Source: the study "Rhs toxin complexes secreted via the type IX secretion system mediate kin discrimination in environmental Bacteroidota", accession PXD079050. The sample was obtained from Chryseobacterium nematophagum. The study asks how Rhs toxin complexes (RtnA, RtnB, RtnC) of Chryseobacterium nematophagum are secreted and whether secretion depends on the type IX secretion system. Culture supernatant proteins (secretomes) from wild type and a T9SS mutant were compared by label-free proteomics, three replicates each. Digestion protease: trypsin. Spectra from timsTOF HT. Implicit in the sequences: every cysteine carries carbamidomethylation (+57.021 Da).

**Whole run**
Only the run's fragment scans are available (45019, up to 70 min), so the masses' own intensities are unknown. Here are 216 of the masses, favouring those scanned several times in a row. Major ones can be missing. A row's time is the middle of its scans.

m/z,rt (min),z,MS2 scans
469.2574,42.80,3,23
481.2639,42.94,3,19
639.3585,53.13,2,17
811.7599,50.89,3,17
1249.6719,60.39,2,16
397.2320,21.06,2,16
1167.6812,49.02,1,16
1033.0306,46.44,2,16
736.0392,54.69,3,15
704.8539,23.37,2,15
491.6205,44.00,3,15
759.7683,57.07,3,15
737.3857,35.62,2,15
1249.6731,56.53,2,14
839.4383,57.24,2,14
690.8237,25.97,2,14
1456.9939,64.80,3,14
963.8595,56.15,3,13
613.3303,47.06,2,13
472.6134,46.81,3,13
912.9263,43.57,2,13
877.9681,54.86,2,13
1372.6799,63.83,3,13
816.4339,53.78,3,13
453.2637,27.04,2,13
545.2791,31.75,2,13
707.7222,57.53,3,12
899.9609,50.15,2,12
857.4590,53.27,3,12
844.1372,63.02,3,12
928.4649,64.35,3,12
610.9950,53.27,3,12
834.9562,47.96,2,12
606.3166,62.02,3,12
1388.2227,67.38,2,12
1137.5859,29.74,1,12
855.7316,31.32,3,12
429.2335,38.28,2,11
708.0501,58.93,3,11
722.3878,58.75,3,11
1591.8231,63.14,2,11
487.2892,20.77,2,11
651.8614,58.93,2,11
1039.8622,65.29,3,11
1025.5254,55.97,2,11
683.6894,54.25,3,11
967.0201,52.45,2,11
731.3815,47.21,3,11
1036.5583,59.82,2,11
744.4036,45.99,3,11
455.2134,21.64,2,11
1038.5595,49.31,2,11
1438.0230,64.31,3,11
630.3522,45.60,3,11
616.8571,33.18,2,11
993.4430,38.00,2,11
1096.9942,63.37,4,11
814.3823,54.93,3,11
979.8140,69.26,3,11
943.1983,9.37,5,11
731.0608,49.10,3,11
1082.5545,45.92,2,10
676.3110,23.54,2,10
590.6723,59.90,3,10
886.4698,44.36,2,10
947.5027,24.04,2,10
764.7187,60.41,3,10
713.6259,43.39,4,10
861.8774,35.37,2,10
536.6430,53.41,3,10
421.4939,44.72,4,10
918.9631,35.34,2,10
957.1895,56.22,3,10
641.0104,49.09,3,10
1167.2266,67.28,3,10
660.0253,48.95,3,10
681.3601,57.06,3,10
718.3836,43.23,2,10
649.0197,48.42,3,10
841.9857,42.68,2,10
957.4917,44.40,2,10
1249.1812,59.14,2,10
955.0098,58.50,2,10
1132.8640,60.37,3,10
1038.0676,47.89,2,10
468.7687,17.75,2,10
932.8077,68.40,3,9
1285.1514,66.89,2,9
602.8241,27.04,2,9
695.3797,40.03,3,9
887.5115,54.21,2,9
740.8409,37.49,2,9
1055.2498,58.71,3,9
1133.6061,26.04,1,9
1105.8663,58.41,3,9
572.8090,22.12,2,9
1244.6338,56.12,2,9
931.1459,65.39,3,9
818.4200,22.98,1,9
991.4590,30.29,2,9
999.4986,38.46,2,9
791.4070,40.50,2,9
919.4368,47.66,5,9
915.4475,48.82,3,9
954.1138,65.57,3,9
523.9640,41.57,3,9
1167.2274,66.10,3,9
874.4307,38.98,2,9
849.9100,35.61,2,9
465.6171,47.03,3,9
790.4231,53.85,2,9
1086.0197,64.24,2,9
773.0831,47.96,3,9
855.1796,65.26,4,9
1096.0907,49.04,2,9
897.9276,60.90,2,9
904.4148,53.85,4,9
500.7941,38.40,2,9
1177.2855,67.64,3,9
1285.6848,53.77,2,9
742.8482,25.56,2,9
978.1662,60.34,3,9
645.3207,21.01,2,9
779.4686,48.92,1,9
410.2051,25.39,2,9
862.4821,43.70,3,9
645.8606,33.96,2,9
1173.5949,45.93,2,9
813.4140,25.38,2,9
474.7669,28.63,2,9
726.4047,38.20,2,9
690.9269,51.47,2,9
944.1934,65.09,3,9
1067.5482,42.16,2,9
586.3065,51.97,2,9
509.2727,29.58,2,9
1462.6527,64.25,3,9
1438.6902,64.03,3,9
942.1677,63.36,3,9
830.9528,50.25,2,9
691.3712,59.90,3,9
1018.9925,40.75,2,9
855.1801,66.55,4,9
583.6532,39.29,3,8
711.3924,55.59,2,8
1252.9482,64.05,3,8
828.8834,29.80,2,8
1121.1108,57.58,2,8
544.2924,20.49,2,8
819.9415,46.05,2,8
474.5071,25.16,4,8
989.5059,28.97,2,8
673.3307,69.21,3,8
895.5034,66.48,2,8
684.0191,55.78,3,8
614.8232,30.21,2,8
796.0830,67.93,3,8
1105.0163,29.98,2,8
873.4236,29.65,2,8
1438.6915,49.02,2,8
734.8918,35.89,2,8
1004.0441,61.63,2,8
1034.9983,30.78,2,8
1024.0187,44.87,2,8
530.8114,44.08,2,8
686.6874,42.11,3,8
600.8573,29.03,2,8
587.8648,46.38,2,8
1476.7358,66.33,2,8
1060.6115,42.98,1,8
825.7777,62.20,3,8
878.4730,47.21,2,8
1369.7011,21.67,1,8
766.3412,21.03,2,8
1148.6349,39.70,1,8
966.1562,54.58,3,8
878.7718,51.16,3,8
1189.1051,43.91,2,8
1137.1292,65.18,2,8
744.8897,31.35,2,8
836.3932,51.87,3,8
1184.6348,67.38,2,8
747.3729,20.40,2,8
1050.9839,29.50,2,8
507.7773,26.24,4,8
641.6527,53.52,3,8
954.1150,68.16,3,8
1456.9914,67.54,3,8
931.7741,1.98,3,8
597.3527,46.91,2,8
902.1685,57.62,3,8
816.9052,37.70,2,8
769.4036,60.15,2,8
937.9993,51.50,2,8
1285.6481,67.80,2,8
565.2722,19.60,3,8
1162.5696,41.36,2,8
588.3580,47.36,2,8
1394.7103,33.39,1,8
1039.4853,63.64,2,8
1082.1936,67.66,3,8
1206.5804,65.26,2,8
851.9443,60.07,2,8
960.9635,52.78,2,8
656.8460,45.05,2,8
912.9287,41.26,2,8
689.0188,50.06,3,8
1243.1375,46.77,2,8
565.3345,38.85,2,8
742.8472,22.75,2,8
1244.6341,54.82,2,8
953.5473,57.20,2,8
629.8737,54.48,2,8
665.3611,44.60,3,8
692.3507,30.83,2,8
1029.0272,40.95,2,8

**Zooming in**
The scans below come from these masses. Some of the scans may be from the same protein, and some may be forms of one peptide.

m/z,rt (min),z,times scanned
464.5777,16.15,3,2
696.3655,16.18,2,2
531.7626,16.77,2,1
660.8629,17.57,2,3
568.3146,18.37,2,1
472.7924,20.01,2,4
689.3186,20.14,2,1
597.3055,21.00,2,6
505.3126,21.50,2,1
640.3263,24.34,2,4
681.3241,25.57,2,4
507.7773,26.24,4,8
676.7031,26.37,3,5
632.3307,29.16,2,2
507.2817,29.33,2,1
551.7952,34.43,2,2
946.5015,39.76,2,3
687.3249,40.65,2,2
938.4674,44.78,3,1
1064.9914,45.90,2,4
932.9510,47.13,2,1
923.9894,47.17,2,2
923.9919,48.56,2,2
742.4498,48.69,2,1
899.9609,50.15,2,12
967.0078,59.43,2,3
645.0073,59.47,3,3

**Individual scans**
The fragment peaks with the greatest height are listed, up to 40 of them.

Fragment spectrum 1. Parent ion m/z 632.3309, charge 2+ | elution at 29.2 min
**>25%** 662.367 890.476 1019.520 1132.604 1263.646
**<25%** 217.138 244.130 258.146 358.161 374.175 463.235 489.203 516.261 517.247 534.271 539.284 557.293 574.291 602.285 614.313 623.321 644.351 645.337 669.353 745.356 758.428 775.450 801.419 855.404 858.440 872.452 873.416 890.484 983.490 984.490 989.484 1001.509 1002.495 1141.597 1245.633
Peak identities: y(4) (463.235), y(5) (534.271), y(6) (662.367), y(7) (775.450), y(8) (890.476), y(9) (1019.520), y(10) (1132.604), b(3) (374.175), b(4) (489.203), b(5) (602.285), b(7) (801.419), b(8) (858.440), b(9) (989.484), y(2)-NH3 (258.146), y(5)-NH3 (517.247), y(6)-NH3 (645.337), y(7)-NH3 (758.428), y(9)-H2O (1001.509), y(9)-NH3 (1002.495), a(2) (217.138), a(5) (574.291), precursor-H2O++ (623.321), precursor (1263.646), int LED (358.161)
Interpretation: MLEDLKAGMQK
Confidence: 99%

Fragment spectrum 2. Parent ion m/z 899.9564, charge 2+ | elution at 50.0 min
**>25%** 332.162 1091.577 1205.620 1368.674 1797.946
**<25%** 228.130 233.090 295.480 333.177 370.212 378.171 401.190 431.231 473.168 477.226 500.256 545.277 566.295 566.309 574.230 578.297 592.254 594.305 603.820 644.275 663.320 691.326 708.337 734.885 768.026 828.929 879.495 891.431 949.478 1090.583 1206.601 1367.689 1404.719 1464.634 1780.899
Peak identities: no ion series assigned
Interpretation: none found
Some peaks fit a peptide that may have been co-isolated: TMVVYNPDITNYIVR [z=2] - b(3) (332.162), b(4) (431.231), b(6) (708.337), y(9) (1090.583), y(11) (1367.689)

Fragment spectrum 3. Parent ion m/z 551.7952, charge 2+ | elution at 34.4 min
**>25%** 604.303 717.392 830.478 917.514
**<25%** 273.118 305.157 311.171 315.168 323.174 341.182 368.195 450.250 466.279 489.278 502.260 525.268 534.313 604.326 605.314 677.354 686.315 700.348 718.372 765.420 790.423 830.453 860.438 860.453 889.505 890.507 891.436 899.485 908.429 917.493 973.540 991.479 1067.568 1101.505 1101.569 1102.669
Peak identities: y(4) (489.278), y(5) (604.303), y(6) (717.392), y(7) (830.478), y(8) (917.514), b(3) (273.118), y(8)-H2O (899.485), y(8)-H2O++ (450.250), b(4)-H2O (368.195), int NSI (315.168)
Interpretation: ANSILDNISR
Confidence: 99%

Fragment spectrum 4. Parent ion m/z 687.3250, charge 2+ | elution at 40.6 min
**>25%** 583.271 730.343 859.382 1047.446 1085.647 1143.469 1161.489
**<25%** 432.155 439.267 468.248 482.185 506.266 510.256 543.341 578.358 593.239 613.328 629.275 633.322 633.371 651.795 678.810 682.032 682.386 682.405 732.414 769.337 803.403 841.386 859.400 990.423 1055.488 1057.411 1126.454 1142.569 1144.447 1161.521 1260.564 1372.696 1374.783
Peak identities: y(4) (468.248), y(5) (583.271), y(6) (730.343), y(7) (859.382), y(8) (990.423), y(9) (1047.446), y(10) (1161.489), y(11) (1260.564), y(10)-H2O (1143.469), y(10)-NH3 (1144.447), precursor-NH3++ (678.810), int NGME (432.155)
Interpretation: LVNGMEFDSSFK
Confidence: 99%

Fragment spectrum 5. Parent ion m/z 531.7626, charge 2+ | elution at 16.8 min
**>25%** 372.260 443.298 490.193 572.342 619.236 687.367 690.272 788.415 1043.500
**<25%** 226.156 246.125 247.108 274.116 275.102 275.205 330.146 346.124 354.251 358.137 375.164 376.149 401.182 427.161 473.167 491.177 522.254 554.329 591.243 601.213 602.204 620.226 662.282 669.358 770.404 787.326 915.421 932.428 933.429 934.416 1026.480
Peak identities: y(2) (275.205), y(3) (372.260), y(4) (443.298), y(5) (572.342), y(6) (687.367), y(7) (788.415), b(2) (275.102), b(3) (376.149), b(4) (491.177), b(5) (620.226), y(3)-H2O (354.251), y(5)-H2O (554.329), y(6)-H2O (669.358), y(7)-H2O (770.404), b(3)-H2O (358.137), b(4)-H2O (473.167), b(5)-H2O (602.204), a(2) (247.108), int PK (226.156), int TDE (346.124)
Interpretation: (-17.03)-QYTDEAPKK
Confidence: 99%

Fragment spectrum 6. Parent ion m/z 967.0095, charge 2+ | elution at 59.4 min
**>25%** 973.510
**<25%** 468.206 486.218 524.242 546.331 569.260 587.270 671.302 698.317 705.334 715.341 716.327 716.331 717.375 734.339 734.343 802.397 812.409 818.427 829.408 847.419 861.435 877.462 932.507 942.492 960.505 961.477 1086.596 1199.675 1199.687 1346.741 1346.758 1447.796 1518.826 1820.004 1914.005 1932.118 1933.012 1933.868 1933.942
Peak identities: y(4) (524.242), y(9) (973.510), y(10) (1086.596), y(11) (1199.675), y(12) (1346.741), y(13) (1447.796), y(14) (1518.826), b(5) (486.218), b(6) (587.270), b(7) (734.339), b(8) (847.419), b(9) (960.505), b(5)-H2O (468.206), b(6)-H2O (569.260), b(7)-H2O (716.327), b(8)-H2O (829.408), b(9)-H2O (942.492), a(9) (932.507), precursor (1933.012)
Interpretation: EGEVATFLIPPALAYGER
Confidence: 90%

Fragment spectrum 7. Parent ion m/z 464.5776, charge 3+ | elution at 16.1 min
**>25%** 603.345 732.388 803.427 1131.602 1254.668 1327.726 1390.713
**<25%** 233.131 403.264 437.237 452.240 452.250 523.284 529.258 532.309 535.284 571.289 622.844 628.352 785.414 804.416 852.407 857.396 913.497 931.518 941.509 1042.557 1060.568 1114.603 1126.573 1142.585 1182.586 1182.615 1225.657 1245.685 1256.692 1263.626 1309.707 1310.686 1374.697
Peak identities: y(3) (403.264), y(4) (532.309), y(5) (603.345), y(6) (732.388), y(7) (803.427), y(8) (931.518), y(9) (1060.568), y(10) (1131.602), y(11)++ (622.844), y(7)-H2O (785.414), y(8)-H2O (913.497), y(9)-H2O (1042.557), b(5)-H2O (571.289), a(2) (233.131)
Interpretation: M(+15.99)LAEKAEAEQKK
Confidence: 99%

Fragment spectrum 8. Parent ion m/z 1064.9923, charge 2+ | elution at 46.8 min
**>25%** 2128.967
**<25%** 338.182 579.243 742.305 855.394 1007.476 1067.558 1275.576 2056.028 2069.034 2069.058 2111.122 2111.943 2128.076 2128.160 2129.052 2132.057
Peak identities: y(2) (338.182), y(17)++ (1007.476), b(5) (579.243), b(6) (742.305), b(7) (855.394), precursor (2128.967)
Interpretation: DKGYDYIMDANSSAFIYR
Confidence: 90%

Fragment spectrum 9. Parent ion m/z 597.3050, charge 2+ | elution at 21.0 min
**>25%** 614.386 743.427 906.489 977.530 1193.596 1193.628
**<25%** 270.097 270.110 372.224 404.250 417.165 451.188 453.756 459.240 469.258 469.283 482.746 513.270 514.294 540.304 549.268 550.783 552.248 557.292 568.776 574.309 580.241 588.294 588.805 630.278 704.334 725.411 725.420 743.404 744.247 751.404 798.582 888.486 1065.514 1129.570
Peak identities: y(3) (404.250), y(5) (614.386), y(6) (743.427), y(6)++ (372.224), y(7) (906.489), y(7)++ (453.756), y(8) (977.530), b(4) (451.188), y(6)-H2O (725.420), y(7)-H2O (888.486), b(3)-H2O (270.110), precursor-H2O++ (588.294)
Interpretation: DTAYEPIEKK
Confidence: 99%

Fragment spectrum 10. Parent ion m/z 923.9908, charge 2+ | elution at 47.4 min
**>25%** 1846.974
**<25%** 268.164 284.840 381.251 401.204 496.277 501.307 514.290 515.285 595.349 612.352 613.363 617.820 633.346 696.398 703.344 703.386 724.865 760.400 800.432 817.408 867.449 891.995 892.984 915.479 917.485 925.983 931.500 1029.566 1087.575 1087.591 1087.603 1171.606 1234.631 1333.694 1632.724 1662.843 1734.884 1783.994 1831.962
Peak identities: y(4) (501.307), y(6) (703.386), y(8) (931.500), y(10) (1087.575), y(11) (1234.631), y(11)++ (617.820), y(12) (1333.694), y(13)++ (724.865), y(15) (1662.843), y(16)++ (867.449), b(5) (514.290), b(6) (613.363), b(7) (760.400), b(8) (817.408), b(10) (1029.566), b(3)-H2O (268.164), b(4)-H2O (381.251), b(5)-H2O (496.277), b(6)-H2O (595.349), b(7)-CH4SO (696.398), precursor-CH4SO++ (891.995), precursor-NH3++ (915.479), precursor (1846.974), int ATLD (401.204)
Interpretation: IATLDVM(+15.99)GVLDAMPEKK
Confidence: 99%

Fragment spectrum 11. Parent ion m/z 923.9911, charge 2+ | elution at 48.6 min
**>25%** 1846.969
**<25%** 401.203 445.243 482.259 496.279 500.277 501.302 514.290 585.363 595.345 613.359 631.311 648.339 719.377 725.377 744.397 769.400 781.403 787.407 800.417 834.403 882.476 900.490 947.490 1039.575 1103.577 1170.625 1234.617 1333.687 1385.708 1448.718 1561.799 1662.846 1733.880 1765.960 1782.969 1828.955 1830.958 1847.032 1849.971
The same precursor as scan 10. A modification may sit on another residue here, which would move the fragments between the two sites. The peaks in common include that scan's b(5), b(6), y(4), y(11), y(12) and y(15).
Peak identities: y(4) (501.302), y(5) (648.339), y(6) (719.377), y(7) (834.403), y(8) (947.490), y(10) (1103.577), y(11) (1234.617), y(12) (1333.687), y(13) (1448.718), y(14) (1561.799), y(14)++ (781.403), y(15) (1662.846), y(16) (1733.880), b(5) (514.290), b(6) (613.359), b(7) (744.397), b(9) (900.490), y(5)-NH3 (631.311), y(10)-CH4SO (1039.575), y(11)-CH4SO (1170.625), b(5)-H2O (496.279), b(6)-H2O (595.345), b(9)-H2O (882.476), a(6) (585.363), precursor (1846.969), int ATLD (401.203)
Interpretation: IATLDVMGVLDAM(+15.99)PEKK
Confidence: 99%

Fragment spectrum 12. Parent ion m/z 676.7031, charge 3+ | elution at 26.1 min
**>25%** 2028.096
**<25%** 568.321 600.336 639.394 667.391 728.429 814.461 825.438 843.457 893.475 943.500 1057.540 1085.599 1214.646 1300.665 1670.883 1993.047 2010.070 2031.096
Peak identities: y(5) (600.336), y(6) (728.429), b(5) (568.321), b(6) (667.391), b(7) (814.461), b(8) (943.500), b(9) (1057.540), y(7)-NH3 (825.438), a(6) (639.394)
Interpretation: RPTVNVFENKNKIENPK via the M+1 peak
Confidence: 90%

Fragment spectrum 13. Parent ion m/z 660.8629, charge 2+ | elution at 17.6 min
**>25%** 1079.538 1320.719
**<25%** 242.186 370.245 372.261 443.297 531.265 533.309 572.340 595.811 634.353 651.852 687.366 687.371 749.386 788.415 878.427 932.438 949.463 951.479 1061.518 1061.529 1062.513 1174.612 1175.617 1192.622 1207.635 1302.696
Against scan 5, this peptide measures about 258.20 Da heavier. Shared peaks include that scan's y(3), y(4), y(5), y(6) and y(7). Moved by the same mass: scan 5's b(2) to 533.309 (b(4) here), b(3) to 634.353 (b(5) here), b(4) to 749.386 (b(6) here), b(5) to 878.427 (b(7) here).
Peak identities: y(3) (372.261), y(4) (443.297), y(5) (572.340), y(6) (687.366), y(7) (788.415), y(8) (951.479), y(9) (1079.538), y(10) (1207.635), b(2) (242.186), b(3) (370.245), b(4) (533.309), b(5) (634.353), b(6) (749.386), b(7) (878.427), b(8) (949.463), b(10) (1174.612), y(9)-H2O (1061.529), y(9)-NH3 (1062.513), y(9)-H2O++ (531.265), y(10)-NH3++ (595.811), b(8)-NH3 (932.438), precursor-H2O++ (651.852), precursor (1320.719), b(10) isotope (1175.617)
Interpretation: LKQYTDEAPKK
Confidence: 99%

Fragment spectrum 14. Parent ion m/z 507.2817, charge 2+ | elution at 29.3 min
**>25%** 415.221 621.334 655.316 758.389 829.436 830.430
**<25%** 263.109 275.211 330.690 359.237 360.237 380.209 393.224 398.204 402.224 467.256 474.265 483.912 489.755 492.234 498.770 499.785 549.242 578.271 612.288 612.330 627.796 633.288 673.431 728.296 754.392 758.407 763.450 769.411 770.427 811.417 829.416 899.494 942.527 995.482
Peak identities: y(3) (359.237), y(4) (474.265), y(5) (621.334), y(6) (758.389), y(7) (829.436), y(7)++ (415.221), y(8) (942.527), b(4) (393.224), b(6) (655.316), y(7)-H2O (811.417), precursor-NH3++ (498.770)
Interpretation: AIAHFDIAR
Confidence: 99%

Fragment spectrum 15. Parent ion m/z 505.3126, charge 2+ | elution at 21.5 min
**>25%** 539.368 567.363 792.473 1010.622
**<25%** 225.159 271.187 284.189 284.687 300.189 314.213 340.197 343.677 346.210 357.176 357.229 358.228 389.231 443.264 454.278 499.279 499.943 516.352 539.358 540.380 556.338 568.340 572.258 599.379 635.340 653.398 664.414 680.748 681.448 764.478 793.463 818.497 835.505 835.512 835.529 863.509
Peak identities: y(3) (346.210), y(4) (443.264), y(5) (556.338), y(6) (653.398), b(3) (357.229), b(4) (454.278), b(5) (567.363), b(6) (664.414), b(7) (792.473), b(8) (863.509), b(3)-NH3 (340.197), a(5) (539.368), a(7) (764.478), a(8) (835.512)
Interpretation: SLRPLPQAK
Confidence: 99%

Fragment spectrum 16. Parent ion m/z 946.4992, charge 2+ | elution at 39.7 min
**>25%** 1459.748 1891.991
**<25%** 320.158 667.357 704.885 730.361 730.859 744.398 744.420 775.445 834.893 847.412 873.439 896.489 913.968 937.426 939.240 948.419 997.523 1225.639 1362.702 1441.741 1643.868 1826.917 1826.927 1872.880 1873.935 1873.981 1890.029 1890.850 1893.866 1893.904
Peak identities: y(7) (744.398), y(14) (1225.639), y(15) (1362.702), y(16) (1459.748), y(18) (1643.868), b(3) (320.158), b(6) (667.357), b(19)++ (873.439), precursor (1891.991)
Interpretation: TFAIPHGGGGPGVGPICVAK
Confidence: 90%

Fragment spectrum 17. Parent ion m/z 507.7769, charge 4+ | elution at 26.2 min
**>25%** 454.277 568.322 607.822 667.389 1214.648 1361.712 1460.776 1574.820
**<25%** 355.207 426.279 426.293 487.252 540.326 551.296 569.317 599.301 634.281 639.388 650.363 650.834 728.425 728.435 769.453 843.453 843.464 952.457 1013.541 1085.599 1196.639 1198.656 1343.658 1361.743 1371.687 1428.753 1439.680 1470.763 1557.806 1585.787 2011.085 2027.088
Peak identities: b(11) (1214.648), b(11)++ (607.822), b(12) (1343.658), y(4)-NH3 (569.317), b(11)-H2O (1196.639), b(11)-NH3++ (599.301)
Interpretation: KIETIVEGESQEVWRPK
Confidence: 30%

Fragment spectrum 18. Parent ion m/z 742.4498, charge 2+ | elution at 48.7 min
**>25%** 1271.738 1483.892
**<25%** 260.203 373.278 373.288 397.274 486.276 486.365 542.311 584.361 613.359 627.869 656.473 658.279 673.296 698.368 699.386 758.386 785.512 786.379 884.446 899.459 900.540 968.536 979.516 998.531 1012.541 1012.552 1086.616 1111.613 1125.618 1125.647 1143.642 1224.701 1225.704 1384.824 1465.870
Peak identities: y(3) (373.278), y(4) (486.365), y(6) (656.473), y(7) (785.512), y(8) (900.540), y(9) (1086.616), y(10) (1143.642), y(11) (1271.738), y(12) (1384.824), b(5) (584.361), b(6) (699.386), b(9) (998.531), b(10) (1111.613), b(11) (1224.701), y(10)-H2O (1125.618), precursor (1483.892), b(11) isotope (1225.704)
Interpretation: VIKGWDEGILLLK
Confidence: 99%

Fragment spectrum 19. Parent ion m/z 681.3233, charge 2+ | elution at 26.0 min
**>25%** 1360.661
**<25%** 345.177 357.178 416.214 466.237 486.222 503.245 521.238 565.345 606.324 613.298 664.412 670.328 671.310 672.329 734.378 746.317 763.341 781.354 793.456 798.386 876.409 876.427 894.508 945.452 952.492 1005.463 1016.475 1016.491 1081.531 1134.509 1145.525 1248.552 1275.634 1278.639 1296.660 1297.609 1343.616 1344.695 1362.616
Peak identities: y(4) (521.238), y(6) (763.341), y(7) (876.427), y(8) (1005.463), y(8)++ (503.245), y(9) (1134.509), y(10) (1248.552), b(3) (357.178), b(4) (486.222), y(6)-NH3 (746.317), precursor-H2O++ (672.329)
Interpretation: LNEEINQMQDK
Confidence: 99%
Probably mixed in: SKEAFQGFAM(+15.99)TK [z=2] - b(3) (345.177), b(4) (416.214), y(4) (466.237), y(5) (613.298), y(6) (670.328), y(7) (798.386), y(8) (945.452), y(9) (1016.491), y(10) (1145.525)

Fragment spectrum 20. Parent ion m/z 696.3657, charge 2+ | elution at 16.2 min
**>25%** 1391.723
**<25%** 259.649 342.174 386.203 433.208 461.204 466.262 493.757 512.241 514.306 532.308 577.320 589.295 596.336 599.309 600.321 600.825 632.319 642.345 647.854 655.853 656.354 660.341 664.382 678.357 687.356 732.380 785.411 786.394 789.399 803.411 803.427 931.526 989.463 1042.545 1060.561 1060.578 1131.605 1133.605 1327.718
The same neutral mass as scan 7, at another charge and at about the same time. The peaks in common include scan 7's y(4), y(6), y(7), y(8), y(9) and y(10).
Peak identities: y(4) (532.308), y(6) (732.380), y(7) (803.427), y(8) (931.526), y(8)++ (466.262), y(9) (1060.561), y(10) (1131.605), b(4) (461.204), b(5) (589.295), b(6) (660.341), b(9) (989.463), y(4)-H2O (514.306), y(7)-H2O (785.411), y(7)-NH3 (786.394), y(9)-H2O (1042.545), b(6)-CH4SO (596.336), a(4) (433.208), precursor-H2O++ (687.356), precursor (1391.723), int EQK (386.203)
Interpretation: M(+15.99)LAEKAEAEQKK
Confidence: 99%

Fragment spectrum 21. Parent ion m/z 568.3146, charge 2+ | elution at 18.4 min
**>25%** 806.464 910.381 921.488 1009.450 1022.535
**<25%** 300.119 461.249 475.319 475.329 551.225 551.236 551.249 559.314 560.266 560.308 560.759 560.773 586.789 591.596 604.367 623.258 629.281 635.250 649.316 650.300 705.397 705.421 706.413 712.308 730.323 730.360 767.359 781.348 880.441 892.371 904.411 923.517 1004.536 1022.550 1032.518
Peak identities: y(4) (475.319), y(5) (604.367), y(6) (705.421), y(7) (806.464), y(8) (921.488), y(8)++ (461.249), y(9) (1022.535), y(9)-H2O (1004.536), b(7)-H2O (730.323), precursor-H2O++ (559.314)
Interpretation: ITDTTESIKK
Confidence: 99%

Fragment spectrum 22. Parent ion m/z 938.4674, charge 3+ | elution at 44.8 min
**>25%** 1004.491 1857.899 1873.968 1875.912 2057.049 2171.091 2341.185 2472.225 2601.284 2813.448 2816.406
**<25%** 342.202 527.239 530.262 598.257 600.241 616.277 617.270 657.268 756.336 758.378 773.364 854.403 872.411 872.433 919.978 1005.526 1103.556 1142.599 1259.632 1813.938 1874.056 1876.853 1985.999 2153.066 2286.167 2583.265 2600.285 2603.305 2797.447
Peak identities: y(16)++ (919.978), y(17) (1985.999), y(18) (2057.049), y(19) (2171.091), y(20)++ (1142.599), y(21) (2341.185), y(22) (2472.225), y(23) (2601.284), b(3) (342.202), b(5) (530.262), b(18)++ (1004.491), y(9)-NH3 (1005.526), y(19)-H2O (2153.066), y(23)-H2O (2583.265), b(17)-NH3 (1875.912), precursor (2813.448)
Interpretation: LVEMGINAFPADEYKITDTTESIKK
Confidence: 90%

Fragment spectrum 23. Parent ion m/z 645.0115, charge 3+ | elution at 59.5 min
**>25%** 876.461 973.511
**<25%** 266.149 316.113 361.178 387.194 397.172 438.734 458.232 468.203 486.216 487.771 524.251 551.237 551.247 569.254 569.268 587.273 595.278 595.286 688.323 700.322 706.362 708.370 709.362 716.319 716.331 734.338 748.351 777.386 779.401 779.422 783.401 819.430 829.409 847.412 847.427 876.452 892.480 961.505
The same neutral mass as scan 6, in a different charge state and at about the same time. Shared peaks include that scan's b(5), b(6), b(7), b(8), y(4) and y(9).
Peak identities: y(3) (361.178), y(4) (524.251), y(5) (595.286), y(6) (708.370), y(7) (779.401), y(8) (876.461), y(8)++ (438.734), y(9) (973.511), b(3) (316.113), b(5) (486.216), b(6) (587.273), b(7) (734.338), b(8) (847.427), b(4)-H2O (397.172), b(5)-H2O (468.203), b(6)-H2O (569.254), b(7)-H2O (716.331), b(8)-H2O (829.409), a(8) (819.430), int PPA (266.149)
Interpretation: EGEVATFLIPPALAYGER
Confidence: 99%

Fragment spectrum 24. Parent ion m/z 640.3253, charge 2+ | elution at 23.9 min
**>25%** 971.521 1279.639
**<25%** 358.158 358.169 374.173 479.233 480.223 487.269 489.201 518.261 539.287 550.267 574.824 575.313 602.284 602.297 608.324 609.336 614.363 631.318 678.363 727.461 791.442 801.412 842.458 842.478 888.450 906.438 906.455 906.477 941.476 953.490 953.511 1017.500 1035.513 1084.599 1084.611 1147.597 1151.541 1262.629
Relative to scan 1, this peptide measures about 15.99 Da heavier. The peaks in common include scan 1's b(3), b(4), b(5) and b(7). Shifted by that mass: that scan's y(4) to 479.233, y(5) to 550.267, y(6) to 678.363, y(7) to 791.442, y(8) to 906.477.
Peak identities: y(4) (479.233), y(5) (550.267), y(6) (678.363), y(7) (791.442), y(8) (906.477), y(9) (1035.513), y(9)++ (518.261), b(3) (374.173), b(4) (489.201), b(5) (602.284), b(7) (801.412), y(6)-CH4SO (614.363), y(8)-CH4SO (842.478), y(8)-H2O (888.450), y(9)-CH4SO (971.521), y(9)-H2O (1017.500), y(10)-CH4SO (1084.599), b(9)-CH4SO (941.476), precursor-CH4SO++ (608.324), precursor-H2O++ (631.318), precursor (1279.639), int LED (358.158)
Interpretation: MLEDLKAGM(+15.99)QK
Confidence: 99%

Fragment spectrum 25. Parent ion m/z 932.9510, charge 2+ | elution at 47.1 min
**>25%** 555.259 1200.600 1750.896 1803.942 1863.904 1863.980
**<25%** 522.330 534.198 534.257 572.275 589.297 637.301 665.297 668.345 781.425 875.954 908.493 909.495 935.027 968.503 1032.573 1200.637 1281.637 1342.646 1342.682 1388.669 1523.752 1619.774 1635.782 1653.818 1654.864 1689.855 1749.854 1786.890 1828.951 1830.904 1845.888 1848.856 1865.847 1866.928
Peak identities: y(12) (1200.600), y(14) (1388.669), b(5) (534.257), b(6) (665.297), a(6) (637.301)
Interpretation: ALEYGMPPTSGLGIGMDR
Confidence: 60%

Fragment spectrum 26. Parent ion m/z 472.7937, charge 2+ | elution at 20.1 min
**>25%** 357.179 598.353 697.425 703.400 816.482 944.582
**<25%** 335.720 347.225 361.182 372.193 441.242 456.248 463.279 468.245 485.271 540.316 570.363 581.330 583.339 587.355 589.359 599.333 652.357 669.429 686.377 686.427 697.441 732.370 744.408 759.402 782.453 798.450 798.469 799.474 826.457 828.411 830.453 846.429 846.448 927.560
Peak identities: y(3) (347.225), y(5) (589.359), y(6) (703.400), y(7) (816.482), b(4) (485.271), b(5) (598.353), b(6) (697.425), b(7) (798.469), y(6)-NH3 (686.377), b(4)-NH3 (468.245), b(5)-NH3 (581.330), a(5) (570.363), a(6) (669.429), precursor (944.582), int LNE (357.179), int NEIV (456.248)
Interpretation: KLNEIVTK
Confidence: 99%

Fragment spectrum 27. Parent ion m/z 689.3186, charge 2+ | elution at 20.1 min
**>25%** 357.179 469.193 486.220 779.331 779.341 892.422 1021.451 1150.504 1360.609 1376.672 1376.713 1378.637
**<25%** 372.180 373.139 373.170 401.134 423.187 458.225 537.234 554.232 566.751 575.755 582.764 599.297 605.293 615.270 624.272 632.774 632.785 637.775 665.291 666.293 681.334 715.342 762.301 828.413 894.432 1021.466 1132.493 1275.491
Against scan 19, this peptide measures about 15.99 Da heavier. The peaks in common include scan 19's b(3) and b(4). Shifted by that mass: that scan's y(4) to 537.234, y(6) to 779.331, y(7) to 892.422, y(8) to 1021.466, y(9) to 1150.504.
Peak identities: y(4) (537.234), y(5) (665.291), y(6) (779.331), y(7) (892.422), y(8) (1021.466), y(9) (1150.504), y(9)++ (575.755), y(10)++ (632.774), b(3) (357.179), b(4) (486.220), b(5) (599.297), y(3)-H2O (372.180), y(3)-NH3 (373.170), y(6)-NH3 (762.301), y(9)-H2O (1132.493), y(9)-H2O++ (566.751), y(10)-NH3++ (624.272), b(4)-NH3 (469.193), a(4) (458.225)
Interpretation: LNEEINQM(+15.99)QDK
Confidence: 99%

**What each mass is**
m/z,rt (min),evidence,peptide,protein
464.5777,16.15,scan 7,M(+15.99)LAEKAEAEQKK,peptidylprolyl isomerase (A0A3M7LFE4)
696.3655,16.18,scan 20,M(+15.99)LAEKAEAEQKK,peptidylprolyl isomerase (A0A3M7LFE4)
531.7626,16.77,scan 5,(-17.03)-QYTDEAPKK,OmpH family outer membrane protein (A0A3M7LE65)
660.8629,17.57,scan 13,LKQYTDEAPKK,OmpH family outer membrane protein (A0A3M7LE65)
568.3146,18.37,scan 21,ITDTTESIKK,lysS
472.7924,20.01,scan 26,KLNEIVTK,OmpH family outer membrane protein (A0A3M7LE65)
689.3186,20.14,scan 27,LNEEINQM(+15.99)QDK,OmpH family outer membrane protein (A0A3M7LE65)
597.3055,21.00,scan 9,DTAYEPIEKK,OmpH family outer membrane protein (A0A3M7LE65)
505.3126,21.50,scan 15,SLRPLPQAK,lysS
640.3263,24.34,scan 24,MLEDLKAGM(+15.99)QK,peptidylprolyl isomerase (A0A3M7LFE4)
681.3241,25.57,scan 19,LNEEINQMQDK,OmpH family outer membrane protein (A0A3M7LE65)
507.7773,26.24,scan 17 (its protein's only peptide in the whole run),KIETIVEGESQEVWRPK (only a guess),"bshB1, if the peptide is right (rests on one peptide)"
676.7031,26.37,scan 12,RPTVNVFENKNKIENPK via the M+1 peak,T9SS C-terminal target domain-containing protein (A0A3M7LD22)
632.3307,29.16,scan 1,MLEDLKAGMQK,peptidylprolyl isomerase (A0A3M7LFE4)
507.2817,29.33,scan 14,AIAHFDIAR,RagB/SusD family nutrient uptake outer membrane protein (A0A3M7LB72)
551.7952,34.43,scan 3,ANSILDNISR,RagB/SusD family nutrient uptake outer membrane protein (A0A3M7LB72)
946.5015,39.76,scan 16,TFAIPHGGGGPGVGPICVAK,gcvP
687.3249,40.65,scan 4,LVNGMEFDSSFK,peptidylprolyl isomerase (A0A3M7LFE4)
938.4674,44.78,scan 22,LVEMGINAFPADEYKITDTTESIKK,lysS
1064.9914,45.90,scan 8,DKGYDYIMDANSSAFIYR,OmpH family outer membrane protein (A0A3M7LE65)
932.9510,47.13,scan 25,ALEYGMPPTSGLGIGMDR (uncertain),"lysS, if the peptide is right"
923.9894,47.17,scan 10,IATLDVM(+15.99)GVLDAMPEKK,OmpH family outer membrane protein (A0A3M7LE65)
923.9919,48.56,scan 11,IATLDVMGVLDAM(+15.99)PEKK,OmpH family outer membrane protein (A0A3M7LE65)
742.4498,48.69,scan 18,VIKGWDEGILLLK,peptidylprolyl isomerase (A0A3M7LFE4)
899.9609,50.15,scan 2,unlabelled,-
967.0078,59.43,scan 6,EGEVATFLIPPALAYGER,peptidylprolyl isomerase (A0A3M7LFE4)
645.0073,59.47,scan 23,EGEVATFLIPPALAYGER,peptidylprolyl isomerase (A0A3M7LFE4)

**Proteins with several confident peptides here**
- Scans 1, 4, 6, 7, 18, 20, 23 and 24: 5 peptides of peptidylprolyl isomerase (D1632_09790, A0A3M7LFE4). These scans cover residues 212-234, 266-277 and 291-321 of its 343 residues.
- Scans 3 and 14: 2 peptides of RagB/SusD family nutrient uptake outer membrane protein (D1632_07405, A0A3M7LB72). These scans cover residues 119-128 and 147-155 of its 490 residues.
- Scans 5, 8, 9, 10, 11, 13, 19, 26 and 27: 7 peptides of OmpH family outer membrane protein (D1631_04805, A0A3M7LE65). These scans cover residues 25-41, 69-79, 94-104, 114-130 and 134-151 of its 166 residues.
- Scans 15, 21 and 22: 3 peptides of Lysine--tRNA ligase (lysS, A0A3M7L707). These scans cover residues 17-41 and 135-143 of its 566 residues. Scan 25 may belong here too.